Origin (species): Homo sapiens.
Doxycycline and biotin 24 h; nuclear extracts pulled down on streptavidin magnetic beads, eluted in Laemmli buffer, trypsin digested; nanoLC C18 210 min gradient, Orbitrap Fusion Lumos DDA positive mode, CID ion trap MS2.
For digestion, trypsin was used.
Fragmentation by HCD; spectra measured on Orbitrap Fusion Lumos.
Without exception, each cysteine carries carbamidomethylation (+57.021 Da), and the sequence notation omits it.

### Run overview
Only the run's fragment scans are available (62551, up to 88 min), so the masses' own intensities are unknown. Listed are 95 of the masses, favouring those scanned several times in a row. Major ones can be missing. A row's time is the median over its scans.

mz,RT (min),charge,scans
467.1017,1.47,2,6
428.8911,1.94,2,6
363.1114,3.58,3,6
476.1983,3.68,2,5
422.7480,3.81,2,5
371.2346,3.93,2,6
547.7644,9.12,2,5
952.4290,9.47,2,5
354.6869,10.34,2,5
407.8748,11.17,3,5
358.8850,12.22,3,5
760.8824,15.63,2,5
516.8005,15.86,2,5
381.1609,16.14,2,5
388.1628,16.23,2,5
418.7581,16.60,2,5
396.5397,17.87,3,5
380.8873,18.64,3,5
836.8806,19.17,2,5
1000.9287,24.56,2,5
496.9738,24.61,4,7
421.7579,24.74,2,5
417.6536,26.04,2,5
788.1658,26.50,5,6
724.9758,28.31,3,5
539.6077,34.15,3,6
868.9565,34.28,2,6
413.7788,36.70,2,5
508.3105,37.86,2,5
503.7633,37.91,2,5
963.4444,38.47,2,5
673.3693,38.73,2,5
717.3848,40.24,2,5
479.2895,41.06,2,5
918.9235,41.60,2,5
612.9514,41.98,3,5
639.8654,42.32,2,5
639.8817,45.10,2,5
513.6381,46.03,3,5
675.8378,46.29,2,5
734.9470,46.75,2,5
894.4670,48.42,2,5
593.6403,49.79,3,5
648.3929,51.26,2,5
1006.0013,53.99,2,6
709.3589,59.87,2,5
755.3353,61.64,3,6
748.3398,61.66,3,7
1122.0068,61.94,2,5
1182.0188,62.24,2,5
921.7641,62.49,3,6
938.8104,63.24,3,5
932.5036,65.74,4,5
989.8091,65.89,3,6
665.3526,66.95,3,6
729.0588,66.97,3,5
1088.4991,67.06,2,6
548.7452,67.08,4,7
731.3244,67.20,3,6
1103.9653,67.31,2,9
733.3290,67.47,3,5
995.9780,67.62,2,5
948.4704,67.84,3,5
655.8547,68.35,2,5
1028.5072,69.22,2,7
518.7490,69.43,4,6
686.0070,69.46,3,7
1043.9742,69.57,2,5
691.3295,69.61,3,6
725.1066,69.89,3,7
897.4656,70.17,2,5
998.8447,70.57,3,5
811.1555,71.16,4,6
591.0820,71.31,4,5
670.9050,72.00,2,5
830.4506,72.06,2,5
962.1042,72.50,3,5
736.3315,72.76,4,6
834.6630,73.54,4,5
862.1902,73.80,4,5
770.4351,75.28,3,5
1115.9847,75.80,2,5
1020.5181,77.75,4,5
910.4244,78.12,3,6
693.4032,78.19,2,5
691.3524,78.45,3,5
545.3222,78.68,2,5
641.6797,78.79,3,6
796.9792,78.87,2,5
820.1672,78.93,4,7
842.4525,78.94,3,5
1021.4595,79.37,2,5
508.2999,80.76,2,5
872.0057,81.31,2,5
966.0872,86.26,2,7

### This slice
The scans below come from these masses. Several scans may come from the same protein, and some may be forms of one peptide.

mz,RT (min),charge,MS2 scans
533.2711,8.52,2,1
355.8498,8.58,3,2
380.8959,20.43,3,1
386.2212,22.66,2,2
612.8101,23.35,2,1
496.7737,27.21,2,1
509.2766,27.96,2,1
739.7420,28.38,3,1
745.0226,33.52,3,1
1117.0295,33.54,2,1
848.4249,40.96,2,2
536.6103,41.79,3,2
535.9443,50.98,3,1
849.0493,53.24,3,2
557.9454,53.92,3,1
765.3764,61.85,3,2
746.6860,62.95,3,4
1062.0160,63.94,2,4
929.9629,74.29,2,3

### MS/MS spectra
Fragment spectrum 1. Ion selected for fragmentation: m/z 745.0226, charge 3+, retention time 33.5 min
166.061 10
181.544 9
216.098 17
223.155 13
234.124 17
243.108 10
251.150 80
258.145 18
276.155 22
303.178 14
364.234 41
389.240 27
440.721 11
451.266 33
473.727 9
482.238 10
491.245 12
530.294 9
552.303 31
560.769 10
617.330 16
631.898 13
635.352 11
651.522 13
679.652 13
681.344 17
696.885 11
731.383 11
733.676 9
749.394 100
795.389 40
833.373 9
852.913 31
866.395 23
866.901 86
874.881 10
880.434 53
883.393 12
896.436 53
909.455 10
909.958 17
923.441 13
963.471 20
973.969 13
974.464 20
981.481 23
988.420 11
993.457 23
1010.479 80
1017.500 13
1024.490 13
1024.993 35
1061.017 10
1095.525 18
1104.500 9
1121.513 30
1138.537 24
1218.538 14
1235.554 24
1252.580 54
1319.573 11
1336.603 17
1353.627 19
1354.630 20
Fragment matches: 216.098: internal-TN; 223.155: a2; 243.108: internal-NQ; 251.150: b2; 258.145: y2-H2O; 276.155: y2; 364.234: b3; 389.240: y3; 440.721: b8++; 451.266: b4; 482.238: b9-H2O++; 491.245: b9++; 552.303: y4; 560.769: y9-H2O++; 635.352: b6; 681.344: y5; 731.383: b7-H2O; 749.394: b7; 795.389: y6; 880.434: b8; 883.393: y15-NH3++; 896.436: y7; 963.471: b9-H2O; 981.481: b9; 993.457: y8-NH3; 1010.479: y8; 1095.525: b10; 1121.513: y9-NH3; 1138.537: y9; 1235.554: y10-NH3; 1252.580: y10; 1336.603: y11-NH3; 1353.627: y11; 1354.630: y11 M+1
Likeliest peptide: LHISPSNMTNQNTNEYLEK [very high, 99%]

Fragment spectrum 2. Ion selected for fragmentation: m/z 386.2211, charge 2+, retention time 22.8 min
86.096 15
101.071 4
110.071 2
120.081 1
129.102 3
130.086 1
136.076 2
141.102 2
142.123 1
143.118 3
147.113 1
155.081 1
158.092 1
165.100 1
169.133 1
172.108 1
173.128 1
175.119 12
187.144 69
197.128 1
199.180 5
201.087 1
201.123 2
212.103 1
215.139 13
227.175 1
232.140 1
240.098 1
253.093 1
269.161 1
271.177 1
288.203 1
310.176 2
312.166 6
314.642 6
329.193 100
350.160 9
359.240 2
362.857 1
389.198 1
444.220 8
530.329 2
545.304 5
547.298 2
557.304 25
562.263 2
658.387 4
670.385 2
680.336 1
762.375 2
Fragment matches: 86.096: Imm-L/I; 155.081: internal-PG; 158.092: y1-NH3; 175.119: y1; 187.144: a2; 197.128: b2-H2O; 199.180: internal-LL-CO; 215.139: b2; 227.175: internal-LL; 232.140: y2; 312.166: y3-NH3; 329.193: y3; 444.220: y4; 557.304: y5; 670.385: y6
Likeliest peptide: TLLDPGR [very high, 99%]

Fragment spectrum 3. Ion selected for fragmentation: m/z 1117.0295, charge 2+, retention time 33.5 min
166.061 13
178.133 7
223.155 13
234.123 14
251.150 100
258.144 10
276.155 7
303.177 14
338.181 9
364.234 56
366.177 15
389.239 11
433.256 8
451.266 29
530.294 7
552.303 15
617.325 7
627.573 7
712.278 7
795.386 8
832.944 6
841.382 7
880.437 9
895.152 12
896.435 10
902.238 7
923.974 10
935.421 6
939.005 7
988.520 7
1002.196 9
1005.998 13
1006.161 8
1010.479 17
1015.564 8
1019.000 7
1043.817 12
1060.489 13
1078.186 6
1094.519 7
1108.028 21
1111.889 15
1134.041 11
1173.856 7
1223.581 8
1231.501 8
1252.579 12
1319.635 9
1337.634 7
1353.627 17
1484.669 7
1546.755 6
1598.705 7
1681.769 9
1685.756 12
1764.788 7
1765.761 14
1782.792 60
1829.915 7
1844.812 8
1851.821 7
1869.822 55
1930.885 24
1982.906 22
The same neutral mass as scan 1, in a different charge state and at about the same time. The peaks in common include that scan's y2, y3, y4, y6, y7, y8, y10 and y11.
Fragment matches: 223.155: a2; 251.150: b2; 258.144: y2-H2O; 276.155: y2; 338.181: internal-HIS; 364.234: b3; 389.239: y3; 433.256: b4-H2O; 451.266: b4; 552.303: y4; 795.386: y6; 841.382: b15++; 880.437: b8; 896.435: y7; 935.421: y16++; 1010.479: y8; 1060.489: y18++; 1108.028: prec-H2O++; 1223.581: b11; 1252.579: y10; 1337.634: b12; 1353.627: y11; 1484.669: y12; 1598.705: y13; 1681.769: b15; 1685.756: y14; 1764.788: y15-H2O; 1765.761: y15-NH3; 1782.792: y15; 1844.812: b16; 1851.821: y16-H2O; 1869.822: y16; 1982.906: y17
Likeliest peptide: LHISPSNMTNQNTNEYLEK [very high, 99%]

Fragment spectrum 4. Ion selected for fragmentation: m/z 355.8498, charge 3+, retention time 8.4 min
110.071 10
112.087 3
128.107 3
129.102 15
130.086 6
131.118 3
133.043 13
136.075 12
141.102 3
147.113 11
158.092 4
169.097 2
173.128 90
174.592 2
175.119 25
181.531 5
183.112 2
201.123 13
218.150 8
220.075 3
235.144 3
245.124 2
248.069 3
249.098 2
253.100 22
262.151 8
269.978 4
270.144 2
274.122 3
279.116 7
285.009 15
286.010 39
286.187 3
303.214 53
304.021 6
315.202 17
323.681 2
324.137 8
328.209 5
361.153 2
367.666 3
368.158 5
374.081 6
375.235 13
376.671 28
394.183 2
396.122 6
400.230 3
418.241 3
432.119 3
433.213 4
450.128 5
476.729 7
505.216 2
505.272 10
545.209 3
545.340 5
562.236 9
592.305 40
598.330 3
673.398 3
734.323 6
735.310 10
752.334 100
Fragment matches: 112.087: Imm-R-NH3; 133.043: Imm-C(cam); 158.092: y1-NH3; 173.128: a2; 175.119: y1; 183.112: b2-H2O; 201.123: b2; 220.075: internal-CS-CO; 248.069: internal-CS; 274.122: internal-IC; 286.187: y2-NH3; 303.214: y2; 361.153: internal-SIC; 367.666: y6-H2O++; 368.158: y6-NH3++; 376.671: y6++; 400.230: y3-H2O; 418.241: y3; 433.213: y7++; 450.128: internal-CSSD; 476.729: y8++; 505.272: y4; 592.305: y5; 734.323: y6-H2O; 735.310: y6-NH3; 752.334: y6
Likeliest peptide: ISICSSDKR [very high, 99%]
Probable co-eluting peptide: QQHQGILSR (3+), giving 262.151: y2; 375.235: y3; 394.183: b3; 545.340: y5; 673.398: y6

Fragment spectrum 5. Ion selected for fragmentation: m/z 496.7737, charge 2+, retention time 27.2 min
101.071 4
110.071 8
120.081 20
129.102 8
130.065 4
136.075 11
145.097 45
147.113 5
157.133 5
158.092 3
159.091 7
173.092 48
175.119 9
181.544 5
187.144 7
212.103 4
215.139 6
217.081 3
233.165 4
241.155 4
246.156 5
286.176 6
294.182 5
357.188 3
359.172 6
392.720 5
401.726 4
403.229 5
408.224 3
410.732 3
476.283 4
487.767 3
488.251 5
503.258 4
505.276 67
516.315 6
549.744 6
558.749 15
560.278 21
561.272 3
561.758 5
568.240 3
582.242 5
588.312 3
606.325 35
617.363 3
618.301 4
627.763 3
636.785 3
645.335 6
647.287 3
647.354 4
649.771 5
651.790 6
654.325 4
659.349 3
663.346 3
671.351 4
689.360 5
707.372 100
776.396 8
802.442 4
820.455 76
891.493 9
Fragment matches: 120.081: Imm-F; 129.102: y1-H2O; 145.097: a2; 147.113: y1; 173.092: b2; 187.144: internal-IT-CO; 212.103: internal-PN; 215.139: internal-IT; 286.176: b3; 294.182: y2; 359.172: internal-PNF; 401.726: y7-H2O++; 408.224: y3; 410.732: y7++; 487.767: prec-H2O++; 488.251: y4-NH3; 505.276: y4; 588.312: y5-H2O; 606.325: y5; 689.360: y6-H2O; 707.372: y6; 802.442: y7-H2O; 820.455: y7; 891.493: y8
Likeliest peptide: TAITTPNFK [very high, 99%]

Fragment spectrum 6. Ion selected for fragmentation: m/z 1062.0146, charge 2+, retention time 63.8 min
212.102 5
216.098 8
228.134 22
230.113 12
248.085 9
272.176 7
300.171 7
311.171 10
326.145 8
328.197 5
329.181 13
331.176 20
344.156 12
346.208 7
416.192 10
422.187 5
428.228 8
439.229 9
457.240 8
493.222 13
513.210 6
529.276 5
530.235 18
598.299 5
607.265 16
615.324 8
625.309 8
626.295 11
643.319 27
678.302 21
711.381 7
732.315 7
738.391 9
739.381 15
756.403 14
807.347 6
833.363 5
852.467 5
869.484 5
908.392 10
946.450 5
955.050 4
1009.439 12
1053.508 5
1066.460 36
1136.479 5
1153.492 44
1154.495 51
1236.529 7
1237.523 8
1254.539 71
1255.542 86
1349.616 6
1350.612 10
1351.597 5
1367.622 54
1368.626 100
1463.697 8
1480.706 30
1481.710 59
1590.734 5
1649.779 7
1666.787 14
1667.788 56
Fragment matches: 328.197: y3-NH3; 946.450: b16++; 1053.508: prec-NH3++; 1463.697: y13-H2O; 1481.710: y13; 1590.734: b13
Likeliest peptide: HYLDLSHATIEM(+15.99)YTSIGR [low, 60%]; or KGGAGGTRSAAGSSSGFHSWTR picked at isotope +1 [very low, 10%]; or none of these [very low, 30%]

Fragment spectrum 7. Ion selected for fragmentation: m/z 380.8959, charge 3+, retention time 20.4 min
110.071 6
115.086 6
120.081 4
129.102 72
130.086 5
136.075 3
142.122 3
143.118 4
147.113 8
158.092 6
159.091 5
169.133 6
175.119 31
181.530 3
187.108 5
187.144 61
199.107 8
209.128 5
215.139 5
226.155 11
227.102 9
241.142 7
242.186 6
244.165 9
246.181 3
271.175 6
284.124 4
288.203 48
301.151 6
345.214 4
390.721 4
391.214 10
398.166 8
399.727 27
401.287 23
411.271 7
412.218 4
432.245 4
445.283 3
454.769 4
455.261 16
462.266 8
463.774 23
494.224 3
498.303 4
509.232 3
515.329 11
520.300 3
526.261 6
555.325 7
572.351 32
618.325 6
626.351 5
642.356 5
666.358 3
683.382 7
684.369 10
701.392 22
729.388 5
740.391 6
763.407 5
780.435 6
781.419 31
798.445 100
Fragment matches: 158.092: y1-NH3; 175.119: y1; 187.144: a2; 199.107: internal-PE-CO; 215.139: b2; 226.155: internal-KP; 227.102: internal-PE; 242.186: internal-LK; 271.175: y2-NH3; 284.124: internal-PEG; 288.203: y2; 390.721: y7-H2O++; 391.214: y7-NH3++; 398.166: internal-PEGN; 399.727: y7++; 401.287: y3; 412.218: internal-KPEG; 454.769: y8-H2O++; 455.261: y8-NH3++; 463.774: y8++; 498.303: y4-NH3; 515.329: y4; 555.325: y5-NH3; 572.351: y5; 626.351: b6; 683.382: y6-H2O; 684.369: y6-NH3; 701.392: y6; 740.391: b7; 780.435: y7-H2O; 781.419: y7-NH3; 798.445: y7
Likeliest peptide: TLKPEGNILR [very high, 99%]

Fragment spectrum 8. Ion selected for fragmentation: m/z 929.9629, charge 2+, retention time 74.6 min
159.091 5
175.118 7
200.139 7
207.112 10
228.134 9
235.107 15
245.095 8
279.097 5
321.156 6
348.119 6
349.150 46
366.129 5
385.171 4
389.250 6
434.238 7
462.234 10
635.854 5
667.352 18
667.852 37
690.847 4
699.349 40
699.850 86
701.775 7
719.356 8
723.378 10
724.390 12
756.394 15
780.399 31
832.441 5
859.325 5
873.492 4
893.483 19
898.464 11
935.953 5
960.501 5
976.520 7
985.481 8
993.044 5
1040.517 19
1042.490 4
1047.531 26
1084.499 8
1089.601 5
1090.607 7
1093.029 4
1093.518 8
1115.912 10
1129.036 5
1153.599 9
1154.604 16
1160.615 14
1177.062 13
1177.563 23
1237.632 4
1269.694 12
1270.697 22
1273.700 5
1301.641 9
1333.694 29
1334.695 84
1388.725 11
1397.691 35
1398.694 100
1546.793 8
Fragment matches: 175.118: y1; 207.112: a2; 228.134: internal-LGG; 235.107: b2; 321.156: a3; 349.150: b3; 389.250: y3; 434.238: a4; 462.234: b4; 667.352: y13-CH4SO++; 699.349: y13++; 723.378: y7; 780.399: y8; 893.483: y9; 976.520: y10-CH4SO; 1040.517: y10; 1089.601: y11-CH4SO; 1153.599: y11; 1333.694: y13-CH4SO; 1397.691: y13
Likeliest peptide: SFNLPM(+15.99)LM(+15.99)LGGGGYTIR [very high, 99%]

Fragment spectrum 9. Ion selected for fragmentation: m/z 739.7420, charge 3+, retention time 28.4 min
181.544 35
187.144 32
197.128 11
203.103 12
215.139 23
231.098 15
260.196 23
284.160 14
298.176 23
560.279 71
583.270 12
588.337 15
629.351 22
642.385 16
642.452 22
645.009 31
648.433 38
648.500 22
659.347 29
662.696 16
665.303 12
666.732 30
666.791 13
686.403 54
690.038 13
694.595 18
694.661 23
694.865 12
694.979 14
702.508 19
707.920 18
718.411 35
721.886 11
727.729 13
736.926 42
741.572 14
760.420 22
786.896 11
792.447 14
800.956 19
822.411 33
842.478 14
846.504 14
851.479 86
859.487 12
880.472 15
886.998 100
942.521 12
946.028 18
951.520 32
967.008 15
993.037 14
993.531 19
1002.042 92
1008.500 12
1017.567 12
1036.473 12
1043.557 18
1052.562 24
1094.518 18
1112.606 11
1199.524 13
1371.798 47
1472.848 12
Fragment matches: 187.144: a2; 197.128: b2-H2O; 203.103: internal-TT; 215.139: b2; 231.098: internal-TE; 260.196: y2; 284.160: internal-PVS; 298.176: b3-H2O; 588.337: y10++; 686.403: y12++; 718.411: y6; 736.926: y13++; 792.447: y14-NH3++; 800.956: y14++; 842.478: y15-H2O++; 846.504: y7; 851.479: y15++; 886.998: y16++; 942.521: y17-H2O++; 951.520: y17++; 993.037: y18-H2O++; 993.531: y18-NH3++; 1002.042: y18++; 1043.557: y19-H2O++; 1052.562: y19++; 1371.798: y12; 1472.848: y13
Likeliest peptide: LTTEATQTPVSNKKPVFDLK [very high, 99%]

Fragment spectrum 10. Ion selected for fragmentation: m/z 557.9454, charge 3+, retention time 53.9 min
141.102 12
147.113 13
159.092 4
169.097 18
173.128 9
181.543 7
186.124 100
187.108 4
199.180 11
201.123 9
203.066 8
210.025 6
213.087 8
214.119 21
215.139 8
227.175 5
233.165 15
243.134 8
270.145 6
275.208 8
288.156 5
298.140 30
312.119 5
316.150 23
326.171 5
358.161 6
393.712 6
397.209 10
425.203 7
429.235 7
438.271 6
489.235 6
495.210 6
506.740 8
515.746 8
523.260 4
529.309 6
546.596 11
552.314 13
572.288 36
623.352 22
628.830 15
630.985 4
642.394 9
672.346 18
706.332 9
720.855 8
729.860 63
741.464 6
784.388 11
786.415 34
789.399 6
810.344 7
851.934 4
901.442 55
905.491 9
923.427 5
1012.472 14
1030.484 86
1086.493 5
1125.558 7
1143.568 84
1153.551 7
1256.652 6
Fragment matches: 147.113: y1; 173.128: internal-SI-CO; 186.124: a2; 199.180: internal-IL-CO; 201.123: internal-SI; 203.066: internal-DS; 214.119: b2; 215.139: internal-LE-CO; 227.175: internal-IL; 243.134: internal-LE; 275.208: y2; 298.140: internal-DSI-H2O; 312.119: b3-NH3; 316.150: internal-DSI; 358.161: internal-LED; 393.712: y6++; 429.235: internal-DSIL; 438.271: y3; 506.740: y8-H2O++; 515.746: y8++; 552.314: y4; 572.288: y9++; 623.352: y5; 628.830: y10++; 672.346: y11++; 720.855: y12-H2O++; 729.860: y12++; 786.415: y6; 901.442: y7; 1012.472: y8-H2O; 1030.484: y8; 1125.558: y9-H2O; 1143.568: y9; 1256.652: y10
Likeliest peptide: NVDSILEDYANYKK [very high, 99%]

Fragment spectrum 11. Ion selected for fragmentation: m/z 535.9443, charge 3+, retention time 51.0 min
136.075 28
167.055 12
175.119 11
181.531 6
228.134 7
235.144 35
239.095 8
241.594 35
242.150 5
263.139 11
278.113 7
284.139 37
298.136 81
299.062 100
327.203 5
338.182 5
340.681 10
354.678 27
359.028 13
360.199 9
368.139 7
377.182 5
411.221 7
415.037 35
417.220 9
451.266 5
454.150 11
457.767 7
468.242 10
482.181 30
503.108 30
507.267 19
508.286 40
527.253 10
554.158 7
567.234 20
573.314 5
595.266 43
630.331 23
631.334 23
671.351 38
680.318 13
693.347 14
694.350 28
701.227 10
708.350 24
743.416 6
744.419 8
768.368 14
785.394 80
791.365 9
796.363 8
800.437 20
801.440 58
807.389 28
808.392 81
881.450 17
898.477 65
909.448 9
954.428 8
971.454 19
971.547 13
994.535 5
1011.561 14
Fragment matches: 136.075: Imm-Y; 175.119: y1; 228.134: internal-NL; 241.594: b4++; 278.113: internal-NY; 298.136: b5++; 338.182: y2; 354.678: b6++; 368.139: b3; 411.221: b7++; 451.266: y3; 468.242: b8++; 482.181: b4; 508.286: y4; 595.266: b5; 671.351: y5; 708.350: b6; 768.368: y6-NH3; 785.394: y6; 881.450: y7-NH3; 898.477: y7; 994.535: y8-NH3; 1011.561: y8
Likeliest peptide: M(+15.99)T(-18.01)HNLLLNYGLYR [moderate, 80%]; or none of these [very low, 20%]

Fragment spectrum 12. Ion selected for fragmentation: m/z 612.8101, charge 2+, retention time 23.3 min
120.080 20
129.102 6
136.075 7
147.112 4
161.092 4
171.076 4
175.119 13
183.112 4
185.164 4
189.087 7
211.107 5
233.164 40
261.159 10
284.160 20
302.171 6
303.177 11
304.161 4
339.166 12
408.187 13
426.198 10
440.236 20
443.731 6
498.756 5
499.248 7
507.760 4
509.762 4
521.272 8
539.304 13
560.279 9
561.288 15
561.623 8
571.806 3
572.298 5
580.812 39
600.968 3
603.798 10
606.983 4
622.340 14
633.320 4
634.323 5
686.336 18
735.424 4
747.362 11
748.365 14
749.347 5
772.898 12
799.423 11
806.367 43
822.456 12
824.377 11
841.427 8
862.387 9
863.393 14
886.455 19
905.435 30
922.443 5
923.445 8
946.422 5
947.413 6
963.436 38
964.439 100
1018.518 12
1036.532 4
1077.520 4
Fragment matches: 175.119: y1; 183.112: a2; 211.107: b2; 303.177: y2; 339.166: b3; 408.187: b4-H2O; 426.198: b4; 440.236: y3; 443.731: y7++; 498.756: y8-H2O++; 499.248: y8-NH3++; 507.760: y8++; 521.272: b5-H2O; 539.304: y4; 580.812: prec-CH4SO++; 622.340: y5-CH4SO; 686.336: y5; 735.424: y6-CH4SO; 799.423: y6; 822.456: y7-CH4SO; 886.455: y7; 922.443: b8
Likeliest peptide: (-17.03)-QVQSLM(+15.99)VHQR [very high, 99%]
Probable co-eluting peptide: FITDNTVEER (2+), giving 261.159: b2; 304.161: y2; 633.320: y5; 747.362: y6; 862.387: y7; 963.436: y8

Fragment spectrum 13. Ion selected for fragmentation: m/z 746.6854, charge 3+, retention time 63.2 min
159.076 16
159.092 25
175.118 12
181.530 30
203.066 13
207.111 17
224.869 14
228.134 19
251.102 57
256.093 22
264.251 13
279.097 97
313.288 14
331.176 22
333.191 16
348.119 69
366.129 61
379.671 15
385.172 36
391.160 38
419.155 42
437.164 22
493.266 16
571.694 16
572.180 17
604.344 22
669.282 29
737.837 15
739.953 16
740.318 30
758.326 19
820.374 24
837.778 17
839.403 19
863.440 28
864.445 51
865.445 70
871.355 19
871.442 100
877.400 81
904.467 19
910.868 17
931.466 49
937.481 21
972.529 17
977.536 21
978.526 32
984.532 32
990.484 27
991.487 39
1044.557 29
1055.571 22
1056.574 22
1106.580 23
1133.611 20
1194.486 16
Fragment matches: no assignments
Likeliest peptide: no reliable match

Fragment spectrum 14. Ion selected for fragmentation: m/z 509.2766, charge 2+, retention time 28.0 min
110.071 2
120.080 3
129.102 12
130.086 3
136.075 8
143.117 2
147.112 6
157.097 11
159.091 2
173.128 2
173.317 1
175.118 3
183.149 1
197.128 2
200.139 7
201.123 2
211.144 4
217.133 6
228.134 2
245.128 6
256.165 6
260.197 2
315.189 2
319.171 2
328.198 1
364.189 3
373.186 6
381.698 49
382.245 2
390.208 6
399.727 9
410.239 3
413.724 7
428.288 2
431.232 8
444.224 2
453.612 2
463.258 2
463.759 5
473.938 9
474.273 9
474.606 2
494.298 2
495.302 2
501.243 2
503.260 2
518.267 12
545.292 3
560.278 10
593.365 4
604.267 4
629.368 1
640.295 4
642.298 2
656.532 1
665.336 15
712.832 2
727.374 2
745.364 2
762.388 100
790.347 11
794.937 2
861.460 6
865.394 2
Fragment matches: 120.080: Imm-F; 129.102: a2; 157.097: b2; 175.118: y1; 197.128: internal-VP; 217.133: internal-PF-CO; 245.128: internal-PF; 256.165: b3; 319.171: y3; 373.186: y4-NH3; 381.698: y7++; 390.208: y4; 431.232: y8++; 444.224: internal-PFQA; 501.243: y5-NH3; 518.267: y5; 665.336: y6; 745.364: y7-NH3; 762.388: y7; 861.460: y8
Likeliest peptide: GVVPFQAGSR [very high, 99%]

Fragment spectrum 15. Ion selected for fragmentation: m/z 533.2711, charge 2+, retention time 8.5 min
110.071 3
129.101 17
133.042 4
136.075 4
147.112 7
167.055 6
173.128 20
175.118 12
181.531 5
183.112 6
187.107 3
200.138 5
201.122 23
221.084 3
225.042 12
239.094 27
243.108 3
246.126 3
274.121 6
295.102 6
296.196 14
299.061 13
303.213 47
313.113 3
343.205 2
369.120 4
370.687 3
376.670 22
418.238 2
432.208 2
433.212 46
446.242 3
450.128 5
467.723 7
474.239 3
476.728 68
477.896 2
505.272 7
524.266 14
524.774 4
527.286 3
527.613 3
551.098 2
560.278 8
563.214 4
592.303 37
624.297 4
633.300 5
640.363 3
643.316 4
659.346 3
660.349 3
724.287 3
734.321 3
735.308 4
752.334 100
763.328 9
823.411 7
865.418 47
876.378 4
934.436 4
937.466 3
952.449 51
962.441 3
The same neutral mass as scan 4, in a different charge state and at about the same time. Recurring here: that scan's y2, y3, y4, y5, y6, y6++, y7++ and y8++.
Fragment matches: 133.042: Imm-C(cam); 173.128: a2; 175.118: y1; 183.112: b2-H2O; 201.122: b2; 246.126: internal-IC-CO; 274.121: internal-IC; 296.196: b3-H2O; 303.213: y2; 376.670: y6++; 418.238: y3; 433.212: y7++; 446.242: a4; 450.128: internal-CSSD; 467.723: y8-H2O++; 474.239: b4; 476.728: y8++; 505.272: y4; 524.266: prec-H2O++; 592.303: y5; 734.321: y6-H2O; 735.308: y6-NH3; 752.334: y6; 763.328: b7; 865.418: y7; 934.436: y8-H2O; 952.449: y8
Likeliest peptide: ISICSSDKR [very high, 99%]

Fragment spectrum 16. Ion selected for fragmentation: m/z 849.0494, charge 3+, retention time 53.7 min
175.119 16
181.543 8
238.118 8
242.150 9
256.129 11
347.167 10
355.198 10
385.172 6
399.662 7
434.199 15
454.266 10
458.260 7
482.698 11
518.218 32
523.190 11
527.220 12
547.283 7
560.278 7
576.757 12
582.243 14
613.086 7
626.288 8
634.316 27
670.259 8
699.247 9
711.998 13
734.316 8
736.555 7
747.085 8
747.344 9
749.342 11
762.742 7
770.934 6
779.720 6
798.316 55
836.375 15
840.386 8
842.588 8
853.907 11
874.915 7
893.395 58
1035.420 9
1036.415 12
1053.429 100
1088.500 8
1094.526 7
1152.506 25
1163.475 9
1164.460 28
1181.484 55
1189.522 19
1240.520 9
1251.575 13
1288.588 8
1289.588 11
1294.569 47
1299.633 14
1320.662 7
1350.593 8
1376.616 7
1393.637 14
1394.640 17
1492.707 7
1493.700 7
Fragment matches: 175.119: y1; 238.118: internal-PSA-H2O; 242.150: internal-LQ; 256.129: internal-PSA; 347.167: y3; 355.198: internal-PSAV; 434.199: y4; 454.266: internal-PSAVV; 523.190: b4; 527.220: y10++; 547.283: y5; 582.243: y11-H2O++; 634.316: y6; 670.259: b5; 734.316: b6-CH4SO; 749.342: y7; 798.316: b6; 836.375: y8; 893.395: y9; 1035.420: b9-H2O; 1036.415: b9-NH3; 1053.429: b9; 1152.506: b10; 1163.475: y11-H2O; 1164.460: y11-NH3; 1181.484: y11; 1251.575: b11; 1294.569: y12; 1376.616: y13-NH3; 1393.637: y13; 1394.640: y13 M+1; 1492.707: b13; 1493.700: b13 M+1
Likeliest peptide: VM(+15.99)EM(+15.99)FQPSAVVLQCGSDSLSGDR [very high, 99%]

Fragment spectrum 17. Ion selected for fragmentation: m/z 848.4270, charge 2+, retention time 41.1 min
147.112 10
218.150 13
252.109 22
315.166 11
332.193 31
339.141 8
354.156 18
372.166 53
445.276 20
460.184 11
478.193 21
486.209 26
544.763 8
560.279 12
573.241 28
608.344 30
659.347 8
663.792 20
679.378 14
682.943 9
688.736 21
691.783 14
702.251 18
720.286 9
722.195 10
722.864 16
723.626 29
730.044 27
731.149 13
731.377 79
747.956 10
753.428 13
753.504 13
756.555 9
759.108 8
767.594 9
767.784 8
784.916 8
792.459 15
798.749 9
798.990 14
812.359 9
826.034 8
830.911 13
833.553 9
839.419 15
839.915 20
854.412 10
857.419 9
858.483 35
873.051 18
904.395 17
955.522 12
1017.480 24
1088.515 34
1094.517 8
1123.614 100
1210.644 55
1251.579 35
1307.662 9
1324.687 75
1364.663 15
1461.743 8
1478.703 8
Fragment matches: 147.112: y1; 218.150: y2; 252.109: internal-HN; 315.166: y3-NH3; 332.193: y3; 339.141: internal-HNS; 354.156: b3-H2O; 372.166: b3; 445.276: y4; 486.209: b4; 544.763: b10++; 573.241: b5; 608.344: y5; 679.378: y6; 722.864: y13-NH3++; 731.377: y13++; 792.459: y7; 839.419: prec-H2O++; 839.915: prec-NH3++; 904.395: b8; 955.522: y8; 1017.480: b9; 1088.515: b10; 1123.614: y10; 1210.644: y11; 1251.579: b11; 1307.662: y12-NH3; 1324.687: y12; 1364.663: b12; 1461.743: y13; 1478.703: b13
Likeliest peptide: AYHNSPAYLAYINAK [very high, 99%]

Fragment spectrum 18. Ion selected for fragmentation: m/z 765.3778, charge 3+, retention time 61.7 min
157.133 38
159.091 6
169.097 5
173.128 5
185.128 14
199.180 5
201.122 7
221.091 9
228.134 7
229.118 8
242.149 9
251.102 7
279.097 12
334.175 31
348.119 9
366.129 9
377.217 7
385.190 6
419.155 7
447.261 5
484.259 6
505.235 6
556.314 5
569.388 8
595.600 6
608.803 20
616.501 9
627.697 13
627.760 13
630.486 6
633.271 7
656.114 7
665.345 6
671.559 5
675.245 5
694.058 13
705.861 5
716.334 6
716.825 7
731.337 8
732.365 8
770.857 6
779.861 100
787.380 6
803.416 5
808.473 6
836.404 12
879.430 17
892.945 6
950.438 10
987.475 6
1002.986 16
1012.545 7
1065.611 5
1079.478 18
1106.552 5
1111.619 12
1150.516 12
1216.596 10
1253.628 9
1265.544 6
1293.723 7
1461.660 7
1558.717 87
Fragment matches: no assignments
Likeliest peptide: not identified

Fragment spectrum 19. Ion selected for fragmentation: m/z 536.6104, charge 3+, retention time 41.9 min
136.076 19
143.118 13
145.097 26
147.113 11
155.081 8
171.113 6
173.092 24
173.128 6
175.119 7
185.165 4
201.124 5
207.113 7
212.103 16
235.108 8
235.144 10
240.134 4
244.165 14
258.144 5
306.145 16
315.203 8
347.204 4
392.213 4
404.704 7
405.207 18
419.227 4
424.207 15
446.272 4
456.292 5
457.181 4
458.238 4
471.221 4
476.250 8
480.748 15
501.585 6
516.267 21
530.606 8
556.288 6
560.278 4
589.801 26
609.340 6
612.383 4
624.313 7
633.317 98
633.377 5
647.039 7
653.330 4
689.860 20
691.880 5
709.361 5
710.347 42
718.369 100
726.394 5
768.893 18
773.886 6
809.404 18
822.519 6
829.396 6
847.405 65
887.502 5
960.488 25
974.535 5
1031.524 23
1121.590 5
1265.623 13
Fragment matches: 143.118: internal-GI-CO; 145.097: a2; 147.113: y1; 155.081: b2-H2O; 171.113: internal-GI; 173.092: b2; 173.128: internal-IS-CO; 201.124: internal-IS; 207.113: internal-SF-CO; 212.103: b3-H2O; 235.108: internal-SF; 240.134: internal-GIS-H2O; 258.144: internal-GIS; 306.145: internal-SFA; 392.213: y4; 419.227: internal-ISFA; 424.207: y8++; 480.748: y9++; 516.267: y10++; 530.606: prec-H2O+++; 589.801: y11++; 624.313: y12-H2O++; 633.317: y12++; 653.330: y6; 689.860: y13++; 709.361: y14-H2O++; 710.347: y7; 718.369: y14++; 768.893: y15++; 829.396: y8-H2O; 847.405: y8; 960.488: y9; 1031.524: y10; 1265.623: y12
Likeliest peptide: ATGISFAIHGNFSGTK [very high, 99%]

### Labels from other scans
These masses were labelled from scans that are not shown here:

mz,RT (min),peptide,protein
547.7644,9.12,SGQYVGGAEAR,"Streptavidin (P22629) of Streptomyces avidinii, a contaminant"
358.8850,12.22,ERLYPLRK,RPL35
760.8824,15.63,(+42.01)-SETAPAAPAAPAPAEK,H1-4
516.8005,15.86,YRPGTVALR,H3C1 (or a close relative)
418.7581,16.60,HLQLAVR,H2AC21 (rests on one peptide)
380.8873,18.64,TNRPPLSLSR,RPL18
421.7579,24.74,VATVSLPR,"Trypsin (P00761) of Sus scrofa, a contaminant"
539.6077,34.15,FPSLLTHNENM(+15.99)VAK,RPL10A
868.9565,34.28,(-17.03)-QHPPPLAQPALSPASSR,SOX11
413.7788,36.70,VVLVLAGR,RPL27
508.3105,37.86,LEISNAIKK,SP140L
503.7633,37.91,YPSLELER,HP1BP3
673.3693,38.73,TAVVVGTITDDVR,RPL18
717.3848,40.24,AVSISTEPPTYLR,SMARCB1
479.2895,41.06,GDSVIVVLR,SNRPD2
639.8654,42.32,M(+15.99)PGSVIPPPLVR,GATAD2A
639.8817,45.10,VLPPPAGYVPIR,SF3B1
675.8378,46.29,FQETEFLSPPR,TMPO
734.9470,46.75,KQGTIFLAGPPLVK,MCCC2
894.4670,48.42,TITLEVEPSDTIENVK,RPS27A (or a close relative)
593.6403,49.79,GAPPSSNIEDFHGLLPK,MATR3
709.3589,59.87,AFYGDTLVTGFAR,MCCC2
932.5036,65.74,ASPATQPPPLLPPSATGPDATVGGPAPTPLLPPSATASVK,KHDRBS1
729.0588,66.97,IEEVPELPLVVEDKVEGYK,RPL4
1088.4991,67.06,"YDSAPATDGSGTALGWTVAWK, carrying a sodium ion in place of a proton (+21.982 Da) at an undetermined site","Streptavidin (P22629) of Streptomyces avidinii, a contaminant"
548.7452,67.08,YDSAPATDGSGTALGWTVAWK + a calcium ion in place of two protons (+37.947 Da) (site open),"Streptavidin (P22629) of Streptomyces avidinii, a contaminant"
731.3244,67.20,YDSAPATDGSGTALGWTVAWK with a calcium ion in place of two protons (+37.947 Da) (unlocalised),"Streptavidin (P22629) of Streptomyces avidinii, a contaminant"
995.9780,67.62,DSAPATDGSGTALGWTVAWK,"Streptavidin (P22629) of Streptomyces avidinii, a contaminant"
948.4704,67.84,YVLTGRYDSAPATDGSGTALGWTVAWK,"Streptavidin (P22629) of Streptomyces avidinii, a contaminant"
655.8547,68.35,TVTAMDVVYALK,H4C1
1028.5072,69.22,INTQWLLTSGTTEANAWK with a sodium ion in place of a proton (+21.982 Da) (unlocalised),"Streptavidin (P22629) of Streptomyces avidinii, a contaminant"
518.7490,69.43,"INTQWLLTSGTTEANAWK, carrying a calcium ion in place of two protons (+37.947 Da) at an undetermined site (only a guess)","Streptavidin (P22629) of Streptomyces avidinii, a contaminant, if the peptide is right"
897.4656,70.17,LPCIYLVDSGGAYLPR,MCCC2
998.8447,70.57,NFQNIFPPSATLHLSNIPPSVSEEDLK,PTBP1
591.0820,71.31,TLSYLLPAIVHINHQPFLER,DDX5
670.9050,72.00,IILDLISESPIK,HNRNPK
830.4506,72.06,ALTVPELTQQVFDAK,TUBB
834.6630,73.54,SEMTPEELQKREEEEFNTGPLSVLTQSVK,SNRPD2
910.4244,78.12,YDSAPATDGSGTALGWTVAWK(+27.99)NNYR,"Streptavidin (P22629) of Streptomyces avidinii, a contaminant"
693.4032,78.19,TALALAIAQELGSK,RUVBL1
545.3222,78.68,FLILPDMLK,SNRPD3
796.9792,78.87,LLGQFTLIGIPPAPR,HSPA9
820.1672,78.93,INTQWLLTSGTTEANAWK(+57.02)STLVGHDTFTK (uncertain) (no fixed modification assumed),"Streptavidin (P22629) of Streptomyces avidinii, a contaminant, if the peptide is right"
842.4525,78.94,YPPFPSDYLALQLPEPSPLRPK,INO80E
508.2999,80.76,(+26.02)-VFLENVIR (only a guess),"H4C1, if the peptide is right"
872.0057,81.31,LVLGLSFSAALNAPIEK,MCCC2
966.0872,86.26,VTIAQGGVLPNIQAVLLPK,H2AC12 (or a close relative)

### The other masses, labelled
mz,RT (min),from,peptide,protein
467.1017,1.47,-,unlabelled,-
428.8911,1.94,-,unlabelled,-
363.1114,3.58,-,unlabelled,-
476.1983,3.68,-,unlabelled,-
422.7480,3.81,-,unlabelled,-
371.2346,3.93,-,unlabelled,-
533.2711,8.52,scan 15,ISICSSDKR,HDAC1
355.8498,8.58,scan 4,ISICSSDKR,HDAC1
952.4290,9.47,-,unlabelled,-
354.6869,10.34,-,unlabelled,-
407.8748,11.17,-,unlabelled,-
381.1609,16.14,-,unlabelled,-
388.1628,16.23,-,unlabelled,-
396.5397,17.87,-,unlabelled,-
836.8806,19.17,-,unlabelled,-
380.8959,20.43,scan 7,TLKPEGNILR,NOP53
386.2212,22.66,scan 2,TLLDPGR,ARID1A
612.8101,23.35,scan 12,(-17.03)-QVQSLM(+15.99)VHQR,SMARCE1
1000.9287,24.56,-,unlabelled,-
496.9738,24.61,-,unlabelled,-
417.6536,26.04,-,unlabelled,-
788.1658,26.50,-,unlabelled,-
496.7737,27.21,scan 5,TAITTPNFK,NUSAP1
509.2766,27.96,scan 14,GVVPFQAGSR,ZC3HAV1
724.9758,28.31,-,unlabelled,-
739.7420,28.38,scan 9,LTTEATQTPVSNKKPVFDLK,NUSAP1
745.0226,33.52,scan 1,LHISPSNMTNQNTNEYLEK,HDAC1
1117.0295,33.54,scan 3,LHISPSNMTNQNTNEYLEK,HDAC1
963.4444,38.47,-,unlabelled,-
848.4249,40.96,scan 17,AYHNSPAYLAYINAK,SMARCE1
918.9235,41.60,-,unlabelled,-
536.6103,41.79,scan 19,ATGISFAIHGNFSGTK,SF3B3
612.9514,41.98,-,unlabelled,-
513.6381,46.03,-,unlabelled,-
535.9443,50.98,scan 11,M(+15.99)T(-18.01)HNLLLNYGLYR (uncertain),"HDAC1 (or a close relative), if the peptide is right"
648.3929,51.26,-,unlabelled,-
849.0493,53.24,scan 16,VM(+15.99)EM(+15.99)FQPSAVVLQCGSDSLSGDR,HDAC1
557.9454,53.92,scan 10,NVDSILEDYANYKK,MORF4L1
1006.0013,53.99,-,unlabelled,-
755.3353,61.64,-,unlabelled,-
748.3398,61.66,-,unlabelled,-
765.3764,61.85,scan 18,unlabelled,-
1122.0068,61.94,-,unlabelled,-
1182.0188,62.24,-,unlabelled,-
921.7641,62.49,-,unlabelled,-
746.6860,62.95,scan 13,unlabelled,-
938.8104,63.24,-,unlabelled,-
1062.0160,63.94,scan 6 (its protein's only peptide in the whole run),HYLDLSHATIEM(+15.99)YTSIGR (uncertain),"TRAPPC10, if the peptide is right (rests on one peptide)"
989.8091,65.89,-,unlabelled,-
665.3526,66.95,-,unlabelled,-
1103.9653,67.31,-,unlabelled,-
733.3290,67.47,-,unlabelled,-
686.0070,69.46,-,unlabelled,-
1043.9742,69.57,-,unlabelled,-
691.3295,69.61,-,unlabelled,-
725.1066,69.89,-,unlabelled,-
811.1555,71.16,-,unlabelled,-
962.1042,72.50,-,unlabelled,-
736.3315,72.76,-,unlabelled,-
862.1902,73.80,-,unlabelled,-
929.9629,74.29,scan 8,SFNLPM(+15.99)LM(+15.99)LGGGGYTIR,HDAC1
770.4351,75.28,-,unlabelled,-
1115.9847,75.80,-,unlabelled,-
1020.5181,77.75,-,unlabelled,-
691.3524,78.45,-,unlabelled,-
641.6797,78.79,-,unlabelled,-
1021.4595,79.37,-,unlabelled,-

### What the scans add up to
- Scans 1, 3, 4, 8, 15 and 16: 4 peptides of Histone deacetylase 1 (HDAC1, Q13547). These scans cover residues 248-270, 290-306, 343-361 and 405-413 of its 482 residues. Scan 11 may belong here too.
- Scans 5 and 9: 2 peptides of Nucleolar and spindle-associated protein 1 (NUSAP1, Q9BXS6). These scans cover residues 178-186 and 342-361 of its 441 residues.
- Scans 12 and 17: 2 peptides of SWI/SNF-related matrix-associated actin-dependent regulator of chromatin subfamily E member 1 (SMARCE1, Q969G3). These scans cover residues 132-146 and 230-239 of its 411 residues.